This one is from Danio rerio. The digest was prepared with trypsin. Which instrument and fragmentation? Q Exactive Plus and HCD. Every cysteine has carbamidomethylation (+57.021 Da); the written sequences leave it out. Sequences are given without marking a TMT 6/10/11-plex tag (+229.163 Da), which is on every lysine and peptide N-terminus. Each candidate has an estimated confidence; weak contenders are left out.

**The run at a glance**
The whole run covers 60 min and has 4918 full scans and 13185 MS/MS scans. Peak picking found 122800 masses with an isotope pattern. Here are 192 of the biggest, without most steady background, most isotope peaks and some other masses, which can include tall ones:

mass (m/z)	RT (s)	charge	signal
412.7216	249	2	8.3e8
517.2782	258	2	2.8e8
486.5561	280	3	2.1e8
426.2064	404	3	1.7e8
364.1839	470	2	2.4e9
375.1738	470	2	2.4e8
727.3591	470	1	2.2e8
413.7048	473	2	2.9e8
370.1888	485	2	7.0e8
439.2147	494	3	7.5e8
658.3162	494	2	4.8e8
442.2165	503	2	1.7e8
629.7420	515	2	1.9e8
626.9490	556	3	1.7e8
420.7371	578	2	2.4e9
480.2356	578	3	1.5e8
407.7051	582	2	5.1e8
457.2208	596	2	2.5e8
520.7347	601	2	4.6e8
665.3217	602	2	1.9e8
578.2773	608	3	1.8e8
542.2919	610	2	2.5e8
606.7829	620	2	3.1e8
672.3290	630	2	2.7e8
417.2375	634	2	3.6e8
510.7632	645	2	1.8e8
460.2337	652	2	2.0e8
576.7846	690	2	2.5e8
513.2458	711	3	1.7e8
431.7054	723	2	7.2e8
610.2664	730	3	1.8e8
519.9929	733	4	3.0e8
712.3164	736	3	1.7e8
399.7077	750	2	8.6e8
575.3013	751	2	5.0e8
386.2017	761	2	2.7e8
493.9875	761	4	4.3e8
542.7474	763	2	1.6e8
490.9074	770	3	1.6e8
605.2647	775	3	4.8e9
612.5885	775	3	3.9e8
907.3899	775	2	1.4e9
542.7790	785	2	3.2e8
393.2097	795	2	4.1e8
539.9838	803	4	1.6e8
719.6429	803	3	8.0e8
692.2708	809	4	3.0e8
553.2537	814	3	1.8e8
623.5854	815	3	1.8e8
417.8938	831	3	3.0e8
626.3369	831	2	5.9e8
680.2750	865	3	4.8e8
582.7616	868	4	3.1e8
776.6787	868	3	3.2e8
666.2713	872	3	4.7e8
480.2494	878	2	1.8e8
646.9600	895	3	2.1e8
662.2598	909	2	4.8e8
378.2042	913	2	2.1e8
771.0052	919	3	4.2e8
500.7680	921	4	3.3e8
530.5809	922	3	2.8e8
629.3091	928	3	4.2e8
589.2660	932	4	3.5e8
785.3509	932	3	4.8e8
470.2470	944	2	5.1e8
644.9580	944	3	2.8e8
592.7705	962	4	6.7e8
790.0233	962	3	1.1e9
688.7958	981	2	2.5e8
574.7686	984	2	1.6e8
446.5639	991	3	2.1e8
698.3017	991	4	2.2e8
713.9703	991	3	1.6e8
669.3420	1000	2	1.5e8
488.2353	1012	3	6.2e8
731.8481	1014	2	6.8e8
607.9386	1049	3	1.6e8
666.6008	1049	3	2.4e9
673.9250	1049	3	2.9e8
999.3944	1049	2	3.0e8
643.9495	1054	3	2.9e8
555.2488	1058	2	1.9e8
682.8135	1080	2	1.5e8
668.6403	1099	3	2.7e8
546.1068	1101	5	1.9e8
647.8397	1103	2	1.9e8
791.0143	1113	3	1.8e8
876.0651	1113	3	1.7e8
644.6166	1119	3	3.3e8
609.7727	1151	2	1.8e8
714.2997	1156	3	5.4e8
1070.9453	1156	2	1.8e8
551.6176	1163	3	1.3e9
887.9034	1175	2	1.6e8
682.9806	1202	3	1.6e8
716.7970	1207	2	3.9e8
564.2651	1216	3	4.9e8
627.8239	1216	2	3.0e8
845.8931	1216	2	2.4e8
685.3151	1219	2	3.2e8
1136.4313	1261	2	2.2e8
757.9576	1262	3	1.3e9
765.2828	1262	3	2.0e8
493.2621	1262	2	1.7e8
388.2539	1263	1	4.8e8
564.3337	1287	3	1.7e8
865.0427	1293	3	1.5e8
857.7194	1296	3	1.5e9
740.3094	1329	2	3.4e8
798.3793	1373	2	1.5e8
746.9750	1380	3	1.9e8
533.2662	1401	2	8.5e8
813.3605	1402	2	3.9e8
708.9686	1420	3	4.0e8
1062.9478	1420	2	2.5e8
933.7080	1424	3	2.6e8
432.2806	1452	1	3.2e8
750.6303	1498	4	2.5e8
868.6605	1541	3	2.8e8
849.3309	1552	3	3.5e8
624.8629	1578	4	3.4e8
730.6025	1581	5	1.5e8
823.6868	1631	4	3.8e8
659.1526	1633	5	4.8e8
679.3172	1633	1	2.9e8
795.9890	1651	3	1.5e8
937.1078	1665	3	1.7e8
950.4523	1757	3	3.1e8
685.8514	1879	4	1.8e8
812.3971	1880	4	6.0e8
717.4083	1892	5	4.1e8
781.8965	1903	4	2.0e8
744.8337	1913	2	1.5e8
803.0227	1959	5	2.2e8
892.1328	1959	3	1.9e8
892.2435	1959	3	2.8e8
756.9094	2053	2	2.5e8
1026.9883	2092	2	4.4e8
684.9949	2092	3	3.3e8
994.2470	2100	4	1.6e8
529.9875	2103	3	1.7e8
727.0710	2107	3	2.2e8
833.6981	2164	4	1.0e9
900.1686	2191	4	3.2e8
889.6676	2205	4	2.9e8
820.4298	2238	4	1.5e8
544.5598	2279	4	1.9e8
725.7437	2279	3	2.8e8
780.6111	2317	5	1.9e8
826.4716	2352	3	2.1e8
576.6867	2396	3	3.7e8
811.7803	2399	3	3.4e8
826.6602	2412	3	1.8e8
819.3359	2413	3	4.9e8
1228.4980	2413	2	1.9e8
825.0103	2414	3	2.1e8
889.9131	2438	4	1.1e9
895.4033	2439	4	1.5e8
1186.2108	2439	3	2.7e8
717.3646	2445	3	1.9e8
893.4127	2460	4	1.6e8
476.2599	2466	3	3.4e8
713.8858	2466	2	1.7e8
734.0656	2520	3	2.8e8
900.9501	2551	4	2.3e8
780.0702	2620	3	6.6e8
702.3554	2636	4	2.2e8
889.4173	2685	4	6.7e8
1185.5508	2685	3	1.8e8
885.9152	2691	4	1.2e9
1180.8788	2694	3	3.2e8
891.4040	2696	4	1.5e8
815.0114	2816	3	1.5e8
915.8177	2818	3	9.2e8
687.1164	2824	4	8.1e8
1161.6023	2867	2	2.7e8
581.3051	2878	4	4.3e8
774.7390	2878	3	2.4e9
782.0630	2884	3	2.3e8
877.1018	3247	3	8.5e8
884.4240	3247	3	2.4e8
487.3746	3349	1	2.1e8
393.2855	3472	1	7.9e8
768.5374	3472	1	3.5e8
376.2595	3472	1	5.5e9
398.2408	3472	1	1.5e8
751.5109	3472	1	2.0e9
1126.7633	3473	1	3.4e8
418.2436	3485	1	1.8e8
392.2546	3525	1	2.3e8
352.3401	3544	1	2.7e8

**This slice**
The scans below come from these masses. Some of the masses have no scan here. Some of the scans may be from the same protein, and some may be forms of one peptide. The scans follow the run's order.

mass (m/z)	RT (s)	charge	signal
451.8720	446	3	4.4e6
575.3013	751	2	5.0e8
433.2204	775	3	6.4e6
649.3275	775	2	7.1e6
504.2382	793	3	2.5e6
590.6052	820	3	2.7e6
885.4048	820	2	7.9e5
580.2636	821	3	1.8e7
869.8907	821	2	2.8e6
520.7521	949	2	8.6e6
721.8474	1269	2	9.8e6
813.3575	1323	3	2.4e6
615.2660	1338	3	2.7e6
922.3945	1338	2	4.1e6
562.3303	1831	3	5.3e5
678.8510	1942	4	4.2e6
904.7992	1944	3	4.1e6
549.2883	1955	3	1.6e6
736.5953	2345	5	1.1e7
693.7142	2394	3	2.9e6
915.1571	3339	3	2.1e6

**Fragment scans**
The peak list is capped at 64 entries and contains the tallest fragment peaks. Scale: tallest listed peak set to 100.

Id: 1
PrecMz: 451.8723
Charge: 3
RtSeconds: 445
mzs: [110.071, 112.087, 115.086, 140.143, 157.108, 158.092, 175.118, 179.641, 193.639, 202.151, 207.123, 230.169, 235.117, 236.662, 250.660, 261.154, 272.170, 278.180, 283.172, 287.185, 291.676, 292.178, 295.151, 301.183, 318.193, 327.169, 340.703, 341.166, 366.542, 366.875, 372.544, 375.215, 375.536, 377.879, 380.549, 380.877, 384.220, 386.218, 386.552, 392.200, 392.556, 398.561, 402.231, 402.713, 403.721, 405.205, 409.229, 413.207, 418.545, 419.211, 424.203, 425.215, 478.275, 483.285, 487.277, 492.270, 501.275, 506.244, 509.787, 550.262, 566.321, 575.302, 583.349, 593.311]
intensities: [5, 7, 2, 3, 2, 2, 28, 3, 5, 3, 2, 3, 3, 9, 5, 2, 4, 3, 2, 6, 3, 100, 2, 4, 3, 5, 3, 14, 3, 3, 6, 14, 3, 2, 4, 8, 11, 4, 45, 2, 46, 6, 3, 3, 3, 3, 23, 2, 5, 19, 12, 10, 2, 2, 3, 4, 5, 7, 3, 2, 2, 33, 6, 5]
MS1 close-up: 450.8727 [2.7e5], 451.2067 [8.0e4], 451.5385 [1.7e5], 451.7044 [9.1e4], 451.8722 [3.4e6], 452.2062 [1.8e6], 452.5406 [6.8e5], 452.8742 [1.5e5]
Best hit: RNT(+79.97)PS(+79.97)PHR (prob. 80%); or something unlisted (prob. 20%)
From: T-complex protein 11-like protein 1 isoform X1 (tcp11l1, A0AC58IVA0), if the peptide is right
Annotation: b3-H3PO4++ = 292.178 | y5-H3PO4 = 575.302 | y1 = 175.118 | y3 = 409.229 | parent-H3PO4+++ = 419.211 | b3++ = 341.166 | b5-H3PO4++ = 424.203 | R-NH3 immonium = 112.087 | b3-H3PO4 = 583.349 | b1++ = 193.639 | b2++ = 250.660 | H immonium = 110.071 | b4-H3PO4++ = 340.703 | tag ion = 230.169 | internal PH = 235.117 | b2-NH3 = 483.285 | internal PH-CO = 207.123 | y1-NH3 = 158.092 | y1-H2O = 157.108 | y2-NH3 = 295.151 | y3-NH3 = 392.200

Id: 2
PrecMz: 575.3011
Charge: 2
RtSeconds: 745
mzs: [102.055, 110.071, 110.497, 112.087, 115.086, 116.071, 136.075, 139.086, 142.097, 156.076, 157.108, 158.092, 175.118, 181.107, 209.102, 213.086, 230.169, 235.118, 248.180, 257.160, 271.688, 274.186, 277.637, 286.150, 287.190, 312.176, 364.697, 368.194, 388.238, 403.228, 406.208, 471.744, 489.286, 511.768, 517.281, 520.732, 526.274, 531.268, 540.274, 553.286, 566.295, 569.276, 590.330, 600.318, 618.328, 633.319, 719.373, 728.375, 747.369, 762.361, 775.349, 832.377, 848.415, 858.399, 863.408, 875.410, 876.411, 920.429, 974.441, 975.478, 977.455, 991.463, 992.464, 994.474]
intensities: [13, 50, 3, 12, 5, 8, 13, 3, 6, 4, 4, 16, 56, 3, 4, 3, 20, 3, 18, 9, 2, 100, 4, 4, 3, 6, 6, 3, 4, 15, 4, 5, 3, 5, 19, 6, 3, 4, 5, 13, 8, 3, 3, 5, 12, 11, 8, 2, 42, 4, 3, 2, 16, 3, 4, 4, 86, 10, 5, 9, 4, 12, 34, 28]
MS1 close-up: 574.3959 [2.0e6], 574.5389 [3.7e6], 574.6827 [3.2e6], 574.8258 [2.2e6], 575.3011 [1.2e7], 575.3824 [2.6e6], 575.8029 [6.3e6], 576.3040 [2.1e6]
Best hit: GTETEEVR (prob. 99%)
From: Eukaryotic translation initiation factor 4E family member 1c isoform X1 (eif4e1c, A0AC58H109)
Annotation: y2 = 274.186 | b6 = 876.411 | y1 = 175.118 | b5 = 747.369 | tag ion = 230.169 | b3 = 517.281 | y1-NH3 = 158.092 | a6 = 848.415 | y3 = 403.228 | E immonium = 102.055 | b4 = 618.328 | R-NH3 immonium = 112.087 | y5 = 633.319 | y2-NH3 = 257.160 | b7 = 975.478 | a5 = 719.373 | parent-H2O++ = 566.295 | b4-H2O = 600.318 | y6 = 762.361 | y7 = 863.408 | y1-H2O = 157.108 | b2 = 388.238 | a3 = 489.286 | b1 = 287.190 | a4 = 590.330 | b6-H2O = 858.399

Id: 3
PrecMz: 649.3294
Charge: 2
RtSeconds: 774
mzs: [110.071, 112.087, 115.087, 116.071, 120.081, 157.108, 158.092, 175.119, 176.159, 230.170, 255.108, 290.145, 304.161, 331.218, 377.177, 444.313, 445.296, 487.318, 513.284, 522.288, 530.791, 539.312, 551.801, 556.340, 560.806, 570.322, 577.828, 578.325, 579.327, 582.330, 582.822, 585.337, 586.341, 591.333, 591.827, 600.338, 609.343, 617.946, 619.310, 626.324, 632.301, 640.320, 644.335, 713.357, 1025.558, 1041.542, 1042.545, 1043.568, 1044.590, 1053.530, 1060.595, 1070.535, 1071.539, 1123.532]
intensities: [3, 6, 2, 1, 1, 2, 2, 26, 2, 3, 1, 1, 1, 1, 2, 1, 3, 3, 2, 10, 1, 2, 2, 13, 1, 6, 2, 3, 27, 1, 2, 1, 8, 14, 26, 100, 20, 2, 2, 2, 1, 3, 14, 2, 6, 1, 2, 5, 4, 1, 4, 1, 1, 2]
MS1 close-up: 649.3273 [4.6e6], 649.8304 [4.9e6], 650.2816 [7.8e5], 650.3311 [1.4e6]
Best hit: TRS(+79.97)PGISDR (prob. 99%)
From: Nuclear receptor corepressor 2 isoform X1 (ncor2, A0AC58G7M0)
Annotation: parent-H3PO4++ = 600.338 | y1 = 175.119 | y6 = 644.335 | b3-H3PO4 = 556.340 | b8-H3PO4 = 1025.558 | R-NH3 immonium = 112.087 | tag ion = 230.170 | b2 = 487.318 | parent-H2O++ = 640.320 | b8-H3PO4++ = 513.284 | y3 = 377.177 | y7-H3PO4 = 713.357 | b8 = 1123.532 | y1-H2O = 157.108 | y1-NH3 = 158.092 | a3 = 626.324 | b1 = 331.218 | y2 = 290.145

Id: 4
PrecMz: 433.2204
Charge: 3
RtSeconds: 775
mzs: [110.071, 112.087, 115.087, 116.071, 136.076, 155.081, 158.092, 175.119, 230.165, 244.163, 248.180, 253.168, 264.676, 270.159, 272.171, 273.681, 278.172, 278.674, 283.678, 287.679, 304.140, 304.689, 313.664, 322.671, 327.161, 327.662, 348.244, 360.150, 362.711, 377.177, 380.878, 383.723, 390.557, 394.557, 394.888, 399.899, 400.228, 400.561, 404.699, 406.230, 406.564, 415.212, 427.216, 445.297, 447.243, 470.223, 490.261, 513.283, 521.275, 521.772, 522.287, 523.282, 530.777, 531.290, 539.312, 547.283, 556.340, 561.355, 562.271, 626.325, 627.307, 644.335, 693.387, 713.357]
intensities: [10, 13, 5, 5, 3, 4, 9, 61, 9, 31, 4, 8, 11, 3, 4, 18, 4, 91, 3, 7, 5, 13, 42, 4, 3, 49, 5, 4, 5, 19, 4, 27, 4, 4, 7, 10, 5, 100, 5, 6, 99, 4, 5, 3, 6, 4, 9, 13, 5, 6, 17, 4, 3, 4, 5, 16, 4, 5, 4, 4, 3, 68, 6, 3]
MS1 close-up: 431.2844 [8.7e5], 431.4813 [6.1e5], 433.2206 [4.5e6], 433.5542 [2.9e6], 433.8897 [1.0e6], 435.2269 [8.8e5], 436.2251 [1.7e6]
Same neutral mass as scan 3, in a different charge state and at about the same time. Shared peaks include that scan's y1, y3 and y6.
Best hit: TRS(+79.97)PGISDR (prob. 99%)
From: Nuclear receptor corepressor 2 isoform X1 (ncor2, A0AC58G7M0)
Annotation: parent-H3PO4+++ = 400.561 | b3-H3PO4++ = 278.674 | y6 = 644.335 | y1 = 175.119 | b3++ = 327.662 | y6-H2O++ = 313.664 | b2++ = 244.163 | y3 = 377.177 | y5 = 547.283 | b8-H3PO4++ = 513.283 | R-NH3 immonium = 112.087 | y4 = 490.261 | y1-NH3 = 158.092 | parent-H2O+++ = 427.216 | b5++ = 404.699 | a3 = 626.325 | b3-H3PO4 = 556.340 | y6++ = 322.671 | b8++ = 562.271 | internal PG = 155.081 | internal PGISD = 470.223 | y3-NH3 = 360.150 | y6-NH3 = 627.307 | y7-H3PO4 = 713.357

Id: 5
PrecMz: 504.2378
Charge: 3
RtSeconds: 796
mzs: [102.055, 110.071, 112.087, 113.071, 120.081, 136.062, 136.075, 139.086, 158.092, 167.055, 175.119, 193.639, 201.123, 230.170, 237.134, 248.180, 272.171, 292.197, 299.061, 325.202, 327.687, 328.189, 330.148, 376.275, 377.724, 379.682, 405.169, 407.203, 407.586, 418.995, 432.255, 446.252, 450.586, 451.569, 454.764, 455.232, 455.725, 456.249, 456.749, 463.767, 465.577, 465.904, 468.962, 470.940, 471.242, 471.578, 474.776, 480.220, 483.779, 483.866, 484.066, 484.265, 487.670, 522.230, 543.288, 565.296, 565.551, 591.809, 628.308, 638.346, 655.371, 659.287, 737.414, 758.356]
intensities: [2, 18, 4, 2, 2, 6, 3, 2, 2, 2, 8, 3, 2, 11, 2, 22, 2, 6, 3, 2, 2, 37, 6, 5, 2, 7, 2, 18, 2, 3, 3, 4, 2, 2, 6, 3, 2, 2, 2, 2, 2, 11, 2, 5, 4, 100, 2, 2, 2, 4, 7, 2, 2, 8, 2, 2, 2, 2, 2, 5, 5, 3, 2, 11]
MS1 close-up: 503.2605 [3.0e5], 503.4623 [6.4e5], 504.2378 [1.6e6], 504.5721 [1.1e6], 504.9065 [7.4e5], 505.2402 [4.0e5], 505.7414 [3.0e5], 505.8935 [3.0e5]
Best hit: RGPDVHDYS(+79.97)R (prob. 99%)
From: Keratin, type I cytoskeletal 18 (krt18, Q7ZTS4) (or a close relative)
Annotation: parent-H3PO4+++ = 471.578 | b4++ = 328.189 | y3-H3PO4 = 407.203 | H immonium = 110.071 | y6-H3PO4 = 758.356 | tag ion = 230.170 | y4-H3PO4 = 522.230 | y1 = 175.119 | y6-H3PO4++ = 379.682 | y5-H3PO4++ = 330.148 | b4 = 655.371 | b4-NH3 = 638.346 | b6++ = 446.252 | R-NH3 immonium = 112.087 | y5-H3PO4 = 659.287 | b1++ = 193.639 | Y immonium = 136.075 | b5-NH3 = 737.414 | b5++ = 377.724 | internal VH = 237.134 | y1-NH3 = 158.092

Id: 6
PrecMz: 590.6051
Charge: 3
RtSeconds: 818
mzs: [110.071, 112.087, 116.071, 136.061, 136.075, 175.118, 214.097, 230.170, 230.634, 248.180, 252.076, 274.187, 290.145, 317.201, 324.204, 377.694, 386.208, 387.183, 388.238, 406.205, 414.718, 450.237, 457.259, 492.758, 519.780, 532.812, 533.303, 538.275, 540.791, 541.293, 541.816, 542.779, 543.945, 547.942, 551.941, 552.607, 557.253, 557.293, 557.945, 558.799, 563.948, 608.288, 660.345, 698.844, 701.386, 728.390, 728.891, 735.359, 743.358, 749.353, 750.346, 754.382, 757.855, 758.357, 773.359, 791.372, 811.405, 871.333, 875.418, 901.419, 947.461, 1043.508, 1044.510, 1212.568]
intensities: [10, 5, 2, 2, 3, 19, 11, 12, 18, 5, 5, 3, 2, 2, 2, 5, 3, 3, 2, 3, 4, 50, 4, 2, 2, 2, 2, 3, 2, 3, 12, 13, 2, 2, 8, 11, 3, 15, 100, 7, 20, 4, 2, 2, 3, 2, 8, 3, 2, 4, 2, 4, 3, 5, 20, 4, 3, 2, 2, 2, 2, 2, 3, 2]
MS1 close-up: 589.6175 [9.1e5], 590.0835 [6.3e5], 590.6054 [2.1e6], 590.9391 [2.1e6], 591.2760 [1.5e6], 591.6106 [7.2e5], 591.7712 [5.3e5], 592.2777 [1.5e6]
Best hit: SAS(+79.97)GSGDAGPVDRER (prob. 98%)
From: Presenilin-2 (psen2, Q90ZE4)
Annotation: parent-H3PO4+++ = 557.945 | y8++ = 450.237 | b7-H3PO4 = 773.359 | y1 = 175.118 | y3++ = 230.634 | tag ion = 230.170 | R-NH3 immonium = 112.087 | y6-NH3++ = 377.694 | b3-H3PO4 = 457.259 | b14-H3PO4++ = 749.353 | y12++ = 608.288 | y7++ = 414.718 | y6-NH3 = 754.382 | y7-NH3 = 811.405 | y6++ = 386.208 | y7-NH3++ = 406.205 | b9-H3PO4 = 901.419 | b1 = 317.201 | b12-H3PO4 = 1212.568 | b2 = 388.238 | b7 = 871.333

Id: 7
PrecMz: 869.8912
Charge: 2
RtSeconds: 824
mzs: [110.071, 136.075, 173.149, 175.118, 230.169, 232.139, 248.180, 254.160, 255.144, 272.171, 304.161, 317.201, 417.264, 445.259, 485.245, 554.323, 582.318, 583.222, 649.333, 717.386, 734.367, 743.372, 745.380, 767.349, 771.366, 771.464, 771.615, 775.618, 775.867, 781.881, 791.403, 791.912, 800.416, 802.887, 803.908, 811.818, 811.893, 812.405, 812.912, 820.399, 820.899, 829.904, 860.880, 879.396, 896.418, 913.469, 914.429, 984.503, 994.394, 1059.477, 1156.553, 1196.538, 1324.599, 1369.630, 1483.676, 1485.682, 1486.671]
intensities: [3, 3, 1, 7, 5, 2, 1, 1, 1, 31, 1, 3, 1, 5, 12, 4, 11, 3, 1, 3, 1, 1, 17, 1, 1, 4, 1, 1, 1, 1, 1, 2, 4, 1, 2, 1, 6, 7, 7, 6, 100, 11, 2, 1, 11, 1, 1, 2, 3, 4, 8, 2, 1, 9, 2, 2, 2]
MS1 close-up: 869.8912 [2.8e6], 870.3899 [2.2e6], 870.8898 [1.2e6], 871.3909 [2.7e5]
Best hit: SQHYPAAGDSGS(+79.97)PR (prob. 90%); or SQHYPAAGDS(+79.97)GSPR (prob. 5%)
The site of the modification is ambiguous.
From: Nuclear receptor corepressor 2 isoform X1 (ncor2, A0AC58G7M0)
Annotation for the leading candidate: parent-H3PO4++ = 820.899 | y2 = 272.171 | b4 = 745.380 | y5-H3PO4 = 485.245 | b3 = 582.318 | y10-H3PO4 = 896.418 | b12-H3PO4 = 1369.630 | b9 = 1156.553 | y1 = 175.118 | tag ion = 230.169 | b2 = 445.259 | y11-H3PO4 = 1059.477 | a3 = 554.323 | a4 = 717.386 | Y immonium = 136.075 | y10 = 994.394 | b1 = 317.201 | y5 = 583.222 | H immonium = 110.071 | b7 = 984.503 | parent-H2O++ = 860.880 | y12-H3PO4 = 1196.538 | a2 = 417.264 | y2-NH3 = 255.144 | b6 = 913.469 | y2-H2O = 254.160 | y13-H3PO4 = 1324.599

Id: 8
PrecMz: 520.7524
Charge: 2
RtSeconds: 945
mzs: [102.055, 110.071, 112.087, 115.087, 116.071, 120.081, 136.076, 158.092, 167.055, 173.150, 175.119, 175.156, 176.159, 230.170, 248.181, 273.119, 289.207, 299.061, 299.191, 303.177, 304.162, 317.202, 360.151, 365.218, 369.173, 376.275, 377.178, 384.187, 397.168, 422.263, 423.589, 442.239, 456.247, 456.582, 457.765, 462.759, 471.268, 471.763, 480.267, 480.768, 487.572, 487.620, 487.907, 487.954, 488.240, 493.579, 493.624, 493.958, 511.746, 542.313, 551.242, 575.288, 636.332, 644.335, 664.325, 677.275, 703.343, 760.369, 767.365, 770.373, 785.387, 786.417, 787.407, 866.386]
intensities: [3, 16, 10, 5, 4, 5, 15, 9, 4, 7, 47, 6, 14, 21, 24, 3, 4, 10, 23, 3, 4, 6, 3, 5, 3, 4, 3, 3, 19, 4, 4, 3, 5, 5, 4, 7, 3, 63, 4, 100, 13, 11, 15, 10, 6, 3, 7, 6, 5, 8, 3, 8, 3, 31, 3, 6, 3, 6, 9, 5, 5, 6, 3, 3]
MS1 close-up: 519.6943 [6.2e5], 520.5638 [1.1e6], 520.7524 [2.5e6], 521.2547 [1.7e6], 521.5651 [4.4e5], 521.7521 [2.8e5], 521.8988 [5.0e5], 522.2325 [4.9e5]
Compared with scan 4, the neutral mass is about 257.15 Da lighter. Shared peaks include that scan's y1, y3 and y6.
Best hit: S(+79.97)PGISDR (prob. 95%)
From: Nuclear receptor corepressor 2 isoform X1 (ncor2, A0AC58G7M0)
Annotation: parent-H3PO4++ = 471.763 | y1 = 175.119 | y6 = 644.335 | tag ion = 230.170 | b1 = 397.168 | R-NH3 immonium = 112.087 | y1-NH3 = 158.092 | parent-H2O++ = 511.746 | a1 = 369.173 | y3-NH3 = 360.151 | y3 = 377.178 | b3 = 551.242 | b4 = 664.325 | y2-NH3 = 273.119 | b6 = 866.386 | a4 = 636.332

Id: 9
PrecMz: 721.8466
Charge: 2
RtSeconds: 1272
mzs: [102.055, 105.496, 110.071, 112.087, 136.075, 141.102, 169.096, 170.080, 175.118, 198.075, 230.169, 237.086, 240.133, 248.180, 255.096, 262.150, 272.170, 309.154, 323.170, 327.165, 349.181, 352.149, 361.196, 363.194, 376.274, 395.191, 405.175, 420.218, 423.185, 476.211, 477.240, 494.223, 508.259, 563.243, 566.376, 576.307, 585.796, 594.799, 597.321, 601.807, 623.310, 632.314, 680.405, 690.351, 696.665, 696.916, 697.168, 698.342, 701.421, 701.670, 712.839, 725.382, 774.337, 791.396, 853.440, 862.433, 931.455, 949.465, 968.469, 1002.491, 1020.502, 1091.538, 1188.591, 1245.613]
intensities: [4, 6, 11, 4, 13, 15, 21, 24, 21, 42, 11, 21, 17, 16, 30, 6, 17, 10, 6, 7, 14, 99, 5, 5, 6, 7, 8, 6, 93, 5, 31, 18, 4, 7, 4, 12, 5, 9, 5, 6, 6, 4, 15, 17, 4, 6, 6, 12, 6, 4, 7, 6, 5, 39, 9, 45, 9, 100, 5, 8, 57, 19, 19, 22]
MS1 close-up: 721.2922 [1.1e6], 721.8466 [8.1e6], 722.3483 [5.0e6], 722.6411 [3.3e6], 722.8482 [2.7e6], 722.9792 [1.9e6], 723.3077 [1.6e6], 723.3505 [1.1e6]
Best hit: none found

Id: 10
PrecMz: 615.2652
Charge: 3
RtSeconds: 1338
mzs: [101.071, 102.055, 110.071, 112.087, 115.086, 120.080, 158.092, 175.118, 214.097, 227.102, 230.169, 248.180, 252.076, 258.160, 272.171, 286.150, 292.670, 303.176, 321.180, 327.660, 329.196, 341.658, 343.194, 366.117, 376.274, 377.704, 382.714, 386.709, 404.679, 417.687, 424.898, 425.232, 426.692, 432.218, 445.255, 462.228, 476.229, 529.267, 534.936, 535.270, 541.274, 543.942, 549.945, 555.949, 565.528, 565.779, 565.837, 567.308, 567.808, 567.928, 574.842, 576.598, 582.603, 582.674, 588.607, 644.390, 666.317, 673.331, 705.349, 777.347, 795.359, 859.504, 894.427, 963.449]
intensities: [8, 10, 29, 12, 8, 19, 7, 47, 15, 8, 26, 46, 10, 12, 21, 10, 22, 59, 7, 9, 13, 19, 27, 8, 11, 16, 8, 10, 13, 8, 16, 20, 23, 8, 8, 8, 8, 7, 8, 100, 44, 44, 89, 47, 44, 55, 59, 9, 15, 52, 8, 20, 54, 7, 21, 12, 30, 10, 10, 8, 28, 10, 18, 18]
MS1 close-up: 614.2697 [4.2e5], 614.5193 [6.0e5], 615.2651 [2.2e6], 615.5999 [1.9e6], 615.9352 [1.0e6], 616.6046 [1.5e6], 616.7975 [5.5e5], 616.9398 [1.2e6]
Best hit: ERS(+79.97)TS(+79.97)VESFEQR (prob. 95%)
From: B-cell CLL/lymphoma 9 protein isoform X1 (bcl9, A0AC58IWA6)
Annotation: y2 = 303.176 | parent-H3PO4+++ = 582.603 | y1 = 175.118 | y5 = 666.317 | y6 = 795.359 | b4-H3PO4++ = 343.194 | tag ion = 230.169 | b5-H3PO4++ = 426.692 | b3-H3PO4++ = 292.670 | F immonium = 120.080 | b3++ = 341.658 | y7 = 894.427 | y8-H3PO4 = 963.449 | b2++ = 258.160 | R-NH3 immonium = 112.087 | y2-NH3 = 286.150 | E immonium = 102.055 | y6-H2O = 777.347 | b6-H3PO4++ = 476.229 | Q immonium = 101.071 | y3 = 432.218 | y1-NH3 = 158.092

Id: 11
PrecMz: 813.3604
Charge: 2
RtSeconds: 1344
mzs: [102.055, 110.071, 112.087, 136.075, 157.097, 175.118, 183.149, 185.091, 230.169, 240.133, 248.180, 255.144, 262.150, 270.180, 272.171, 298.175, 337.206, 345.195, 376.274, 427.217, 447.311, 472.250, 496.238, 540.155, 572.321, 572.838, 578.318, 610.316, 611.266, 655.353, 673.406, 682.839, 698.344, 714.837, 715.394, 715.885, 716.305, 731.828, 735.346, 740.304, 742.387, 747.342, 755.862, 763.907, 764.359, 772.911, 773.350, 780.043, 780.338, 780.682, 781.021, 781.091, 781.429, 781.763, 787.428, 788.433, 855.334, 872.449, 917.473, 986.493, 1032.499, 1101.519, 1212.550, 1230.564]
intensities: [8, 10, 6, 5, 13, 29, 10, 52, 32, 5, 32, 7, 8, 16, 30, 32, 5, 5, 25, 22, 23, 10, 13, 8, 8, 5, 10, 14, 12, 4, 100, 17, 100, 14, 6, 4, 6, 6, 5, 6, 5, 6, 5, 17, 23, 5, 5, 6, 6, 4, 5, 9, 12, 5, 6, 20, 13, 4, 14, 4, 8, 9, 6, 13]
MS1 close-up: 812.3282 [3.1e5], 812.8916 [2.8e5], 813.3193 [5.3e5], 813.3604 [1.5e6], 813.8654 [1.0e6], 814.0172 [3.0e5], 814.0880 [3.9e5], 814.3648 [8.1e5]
Best hit: no confident match

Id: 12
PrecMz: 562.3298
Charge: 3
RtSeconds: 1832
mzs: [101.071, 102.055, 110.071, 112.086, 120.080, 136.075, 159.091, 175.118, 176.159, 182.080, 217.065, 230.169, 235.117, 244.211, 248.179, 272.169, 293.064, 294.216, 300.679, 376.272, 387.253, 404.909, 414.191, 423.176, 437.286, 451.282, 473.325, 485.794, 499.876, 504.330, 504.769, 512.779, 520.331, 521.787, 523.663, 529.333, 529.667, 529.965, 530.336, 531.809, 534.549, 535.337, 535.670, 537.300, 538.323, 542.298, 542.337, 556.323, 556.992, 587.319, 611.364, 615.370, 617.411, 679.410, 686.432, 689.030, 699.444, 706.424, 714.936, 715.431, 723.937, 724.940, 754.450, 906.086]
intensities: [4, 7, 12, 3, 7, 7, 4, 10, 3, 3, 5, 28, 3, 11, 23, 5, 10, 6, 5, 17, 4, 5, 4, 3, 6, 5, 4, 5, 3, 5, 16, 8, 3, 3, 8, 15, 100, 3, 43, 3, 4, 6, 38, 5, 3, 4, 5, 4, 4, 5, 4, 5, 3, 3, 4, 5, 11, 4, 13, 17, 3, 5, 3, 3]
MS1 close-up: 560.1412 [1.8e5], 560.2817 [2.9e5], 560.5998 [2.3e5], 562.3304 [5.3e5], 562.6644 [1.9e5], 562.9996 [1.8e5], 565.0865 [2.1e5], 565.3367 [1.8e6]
Best hit: KWQS(+79.97)IQK (prob. 99%)
From: Formin-binding protein 4 (fnbp4, F1QGN0)
Annotation: parent-H3PO4+++ = 529.667 | tag ion = 230.169 | y1 = 376.272 | b1++ = 294.216 | y2 = 504.330 | b3++ = 451.282 | b4-H3PO4++ = 485.794 | b5-H3PO4++ = 542.337 | parent-H2O+++ = 556.323 | Q immonium = 101.071 | y4-H3PO4 = 686.432 | b2++ = 387.253 | W immonium = 159.091 | y3 = 617.411

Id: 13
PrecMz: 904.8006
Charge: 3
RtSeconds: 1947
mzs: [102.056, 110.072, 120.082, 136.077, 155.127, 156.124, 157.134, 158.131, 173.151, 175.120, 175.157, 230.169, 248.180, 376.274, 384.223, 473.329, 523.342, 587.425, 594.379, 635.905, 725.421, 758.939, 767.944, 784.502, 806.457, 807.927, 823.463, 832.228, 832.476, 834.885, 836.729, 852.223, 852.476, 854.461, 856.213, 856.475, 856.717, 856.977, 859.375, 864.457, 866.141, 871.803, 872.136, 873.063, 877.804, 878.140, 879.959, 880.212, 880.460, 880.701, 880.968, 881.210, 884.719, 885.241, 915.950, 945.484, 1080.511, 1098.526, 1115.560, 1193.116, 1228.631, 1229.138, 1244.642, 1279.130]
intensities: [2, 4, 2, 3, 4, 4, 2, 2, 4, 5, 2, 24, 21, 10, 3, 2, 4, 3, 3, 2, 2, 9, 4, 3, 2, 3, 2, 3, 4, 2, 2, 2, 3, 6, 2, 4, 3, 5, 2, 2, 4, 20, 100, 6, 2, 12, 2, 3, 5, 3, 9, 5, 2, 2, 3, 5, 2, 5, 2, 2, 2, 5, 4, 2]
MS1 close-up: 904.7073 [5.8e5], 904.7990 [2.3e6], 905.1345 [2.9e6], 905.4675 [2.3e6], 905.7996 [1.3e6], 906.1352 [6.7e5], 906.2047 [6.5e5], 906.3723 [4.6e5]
Best hit: KQS(+79.97)KEMDEDEMAFK (prob. 99%)
From: Translation machinery-associated protein 7 (tma7, Q05AK9)
Annotation: parent-H3PO4+++ = 872.136 | tag ion = 230.169 | y1 = 376.274 | b9-H3PO4++ = 880.968 | b7-H3PO4++ = 758.939 | y5 = 854.461 | y7 = 1098.526 | y2 = 523.342 | y3 = 594.379 | b1 = 587.425 | y11++ = 915.950 | b7++ = 807.927 | b3-H3PO4 = 784.502 | y4 = 725.421 | E immonium = 102.056 | b5-H3PO4++ = 635.905 | F immonium = 120.082 | y7-H2O = 1080.511 | b8-H3PO4++ = 823.463

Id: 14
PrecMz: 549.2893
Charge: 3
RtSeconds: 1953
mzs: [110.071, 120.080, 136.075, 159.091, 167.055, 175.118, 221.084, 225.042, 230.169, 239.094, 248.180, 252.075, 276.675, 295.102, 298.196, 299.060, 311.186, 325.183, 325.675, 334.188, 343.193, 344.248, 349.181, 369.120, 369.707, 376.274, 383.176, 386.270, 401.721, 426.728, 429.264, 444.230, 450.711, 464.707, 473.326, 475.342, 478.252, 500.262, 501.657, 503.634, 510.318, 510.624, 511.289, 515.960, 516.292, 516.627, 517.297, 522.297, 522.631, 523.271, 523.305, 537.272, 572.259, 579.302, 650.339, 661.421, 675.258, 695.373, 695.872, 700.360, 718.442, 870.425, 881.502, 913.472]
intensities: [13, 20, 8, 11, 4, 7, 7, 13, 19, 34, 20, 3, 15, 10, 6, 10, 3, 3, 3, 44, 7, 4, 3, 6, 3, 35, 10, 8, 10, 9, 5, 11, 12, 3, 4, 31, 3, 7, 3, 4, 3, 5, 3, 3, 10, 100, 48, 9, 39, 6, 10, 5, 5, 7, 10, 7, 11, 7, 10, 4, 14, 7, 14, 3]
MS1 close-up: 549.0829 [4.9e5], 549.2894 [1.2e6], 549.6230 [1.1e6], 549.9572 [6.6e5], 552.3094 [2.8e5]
Best hit: RPS(+79.97)DYGWVK (prob. 99%)
From: rRNA methyltransferase 3B, mitochondrial (rnmtl1b, A1L2E4)
Annotation: parent-H3PO4+++ = 516.627 | b4-H3PO4++ = 334.188 | y1 = 376.274 | y2 = 475.342 | tag ion = 230.169 | b3-H3PO4++ = 276.675 | y4 = 718.442 | y5 = 881.502 | b6-H3PO4++ = 444.230 | W immonium = 159.091 | b4++ = 383.176 | Y immonium = 136.075 | b1 = 386.270 | y3 = 661.421 | b7-H3PO4++ = 537.272 | b5++ = 464.707

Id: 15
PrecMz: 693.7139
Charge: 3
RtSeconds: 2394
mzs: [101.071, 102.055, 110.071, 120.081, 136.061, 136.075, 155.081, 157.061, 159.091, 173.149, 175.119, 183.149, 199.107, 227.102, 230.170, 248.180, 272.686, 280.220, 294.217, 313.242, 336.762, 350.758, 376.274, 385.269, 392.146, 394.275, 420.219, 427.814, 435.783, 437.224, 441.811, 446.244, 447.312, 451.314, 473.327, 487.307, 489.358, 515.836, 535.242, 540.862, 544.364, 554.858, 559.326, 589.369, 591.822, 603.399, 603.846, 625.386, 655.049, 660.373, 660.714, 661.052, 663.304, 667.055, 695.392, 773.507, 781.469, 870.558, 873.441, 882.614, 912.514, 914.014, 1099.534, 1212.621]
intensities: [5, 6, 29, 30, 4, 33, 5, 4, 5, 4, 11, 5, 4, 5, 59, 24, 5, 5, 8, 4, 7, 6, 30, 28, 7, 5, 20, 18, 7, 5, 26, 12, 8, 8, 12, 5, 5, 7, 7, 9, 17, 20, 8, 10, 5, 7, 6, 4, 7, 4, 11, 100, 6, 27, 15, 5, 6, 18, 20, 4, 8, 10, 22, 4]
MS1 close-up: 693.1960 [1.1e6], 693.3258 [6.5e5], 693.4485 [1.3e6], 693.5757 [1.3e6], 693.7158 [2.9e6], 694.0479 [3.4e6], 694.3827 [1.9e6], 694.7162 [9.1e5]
Best hit: KIS(+79.97)LPEPLQDSSAR (prob. 99%)
From: Kinesin-like protein KIF21A isoform X1 (si:cabz01066312.1, A0AC58JCF5)
Annotation: parent-H3PO4+++ = 661.052 | tag ion = 230.170 | b3-H3PO4++ = 385.269 | b4-H3PO4++ = 441.811 | y10 = 1099.534 | b6-H3PO4++ = 554.858 | y8 = 873.441 | y4 = 420.219 | y1 = 175.119 | b1++ = 294.217 | y5 = 535.242 | b2++ = 350.758 | b10-H3PO4++ = 781.469 | E immonium = 102.055 | b6++ = 603.846 | y6 = 663.304 | y8++ = 437.224 | Q immonium = 101.071 | y11 = 1212.621 | b4-H3PO4 = 882.614

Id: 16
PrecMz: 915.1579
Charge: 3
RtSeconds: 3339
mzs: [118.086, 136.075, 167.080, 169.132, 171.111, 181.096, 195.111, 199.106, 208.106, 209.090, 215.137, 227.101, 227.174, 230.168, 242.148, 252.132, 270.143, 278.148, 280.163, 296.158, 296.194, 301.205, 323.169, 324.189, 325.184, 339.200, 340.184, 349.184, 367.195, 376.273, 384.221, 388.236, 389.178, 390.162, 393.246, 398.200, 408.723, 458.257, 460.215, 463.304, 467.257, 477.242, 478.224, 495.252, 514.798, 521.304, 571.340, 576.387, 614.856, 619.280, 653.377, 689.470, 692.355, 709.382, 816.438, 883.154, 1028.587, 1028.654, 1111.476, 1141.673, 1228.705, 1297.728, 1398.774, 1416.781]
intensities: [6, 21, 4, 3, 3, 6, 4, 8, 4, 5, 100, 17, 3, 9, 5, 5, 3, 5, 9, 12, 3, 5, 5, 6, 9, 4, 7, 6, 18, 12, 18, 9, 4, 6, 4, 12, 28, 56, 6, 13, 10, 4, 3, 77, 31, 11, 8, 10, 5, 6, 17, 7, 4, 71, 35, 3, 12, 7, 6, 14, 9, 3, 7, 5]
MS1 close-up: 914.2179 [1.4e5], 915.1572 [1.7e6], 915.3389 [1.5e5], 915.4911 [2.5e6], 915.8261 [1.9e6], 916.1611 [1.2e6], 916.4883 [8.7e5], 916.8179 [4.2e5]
Best hit: ASPPAYVLLSSTPS(+79.97)LLQPPTAQPV (prob. 75%); or ASPPAYVLLSST(+79.97)PSLLQPPTAQPV (prob. 10%); or something unlisted (prob. 15%)
The site of the modification is ambiguous.
From: Tetraspanin (cd9r, Q6P0W1)
Annotation for the leading candidate: y2 = 215.137 | internal PPTAQ = 495.252 | y7 = 709.382 | b6 = 816.438 | Y immonium = 136.075 | internal PPTA = 367.195 | b5 = 653.377 | b9 = 1141.673 | b8 = 1028.587 | internal PTAQ = 398.200 | internal PPT = 296.158 | y3-H2O = 325.184 | b2 = 388.236 | tag ion = 230.168 | b10 = 1228.705 | b12-H2O = 1398.774 | internal PS(+79.97)LLQ = 619.280 | y1 = 118.086 | internal PTA-H2O = 252.132 | b12 = 1416.781 | internal PPT-H2O = 278.148 | internal QPP = 323.169 | b1 = 301.205 | y7-NH3 = 692.355 | internal LQP = 339.200 | b11-H2O = 1297.728 | internal PTA = 270.143

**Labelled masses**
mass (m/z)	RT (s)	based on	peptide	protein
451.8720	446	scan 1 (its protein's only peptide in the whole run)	RNT(+79.97)PS(+79.97)PHR (uncertain)	tcp11l1, if the peptide is right (rests on one peptide)
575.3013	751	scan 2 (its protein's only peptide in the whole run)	GTETEEVR	eif4e1c (rests on one peptide)
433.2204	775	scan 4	TRS(+79.97)PGISDR	ncor2
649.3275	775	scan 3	TRS(+79.97)PGISDR	ncor2
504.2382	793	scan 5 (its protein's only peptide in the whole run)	RGPDVHDYS(+79.97)R	krt18 (or a close relative) (rests on one peptide)
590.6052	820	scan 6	SAS(+79.97)GSGDAGPVDRER	psen2
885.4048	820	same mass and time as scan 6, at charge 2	SAS(+79.97)GSGDAGPVDRER	psen2
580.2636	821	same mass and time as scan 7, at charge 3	SQHYPAAGDSGS(+79.97)PR (site uncertain)	ncor2
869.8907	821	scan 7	SQHYPAAGDSGS(+79.97)PR (site uncertain)	ncor2
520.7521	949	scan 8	S(+79.97)PGISDR	ncor2
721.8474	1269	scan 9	unassigned	-
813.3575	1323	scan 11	unassigned	-
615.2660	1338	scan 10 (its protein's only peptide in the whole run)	ERS(+79.97)TS(+79.97)VESFEQR	bcl9 (rests on one peptide)
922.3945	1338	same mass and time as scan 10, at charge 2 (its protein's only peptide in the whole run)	ERS(+79.97)TS(+79.97)VESFEQR	bcl9 (rests on one peptide)
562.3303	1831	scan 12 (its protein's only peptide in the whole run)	KWQS(+79.97)IQK	fnbp4 (rests on one peptide)
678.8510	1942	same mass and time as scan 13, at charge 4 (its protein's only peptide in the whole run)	KQS(+79.97)KEMDEDEMAFK	tma7 (rests on one peptide)
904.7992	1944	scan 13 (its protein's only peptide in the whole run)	KQS(+79.97)KEMDEDEMAFK	tma7 (rests on one peptide)
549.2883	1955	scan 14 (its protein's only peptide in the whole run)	RPS(+79.97)DYGWVK	rnmtl1b (rests on one peptide)
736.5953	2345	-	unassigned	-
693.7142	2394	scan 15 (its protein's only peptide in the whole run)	KIS(+79.97)LPEPLQDSSAR	Kinesin-like protein KIF21A isoform X1 (A0AC58JCF5) (rests on one peptide)
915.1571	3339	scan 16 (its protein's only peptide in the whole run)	ASPPAYVLLSSTPS(+79.97)LLQPPTAQPV (site uncertain)	cd9r (rests on one peptide)

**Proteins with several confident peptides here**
- Scans 3, 4, 7 and 8: 3 peptides of Nuclear receptor corepressor 2 isoform X1 (ncor2, A0AC58G7M0). These scans cover residues 928-941 and 944-952 of its 2379 residues.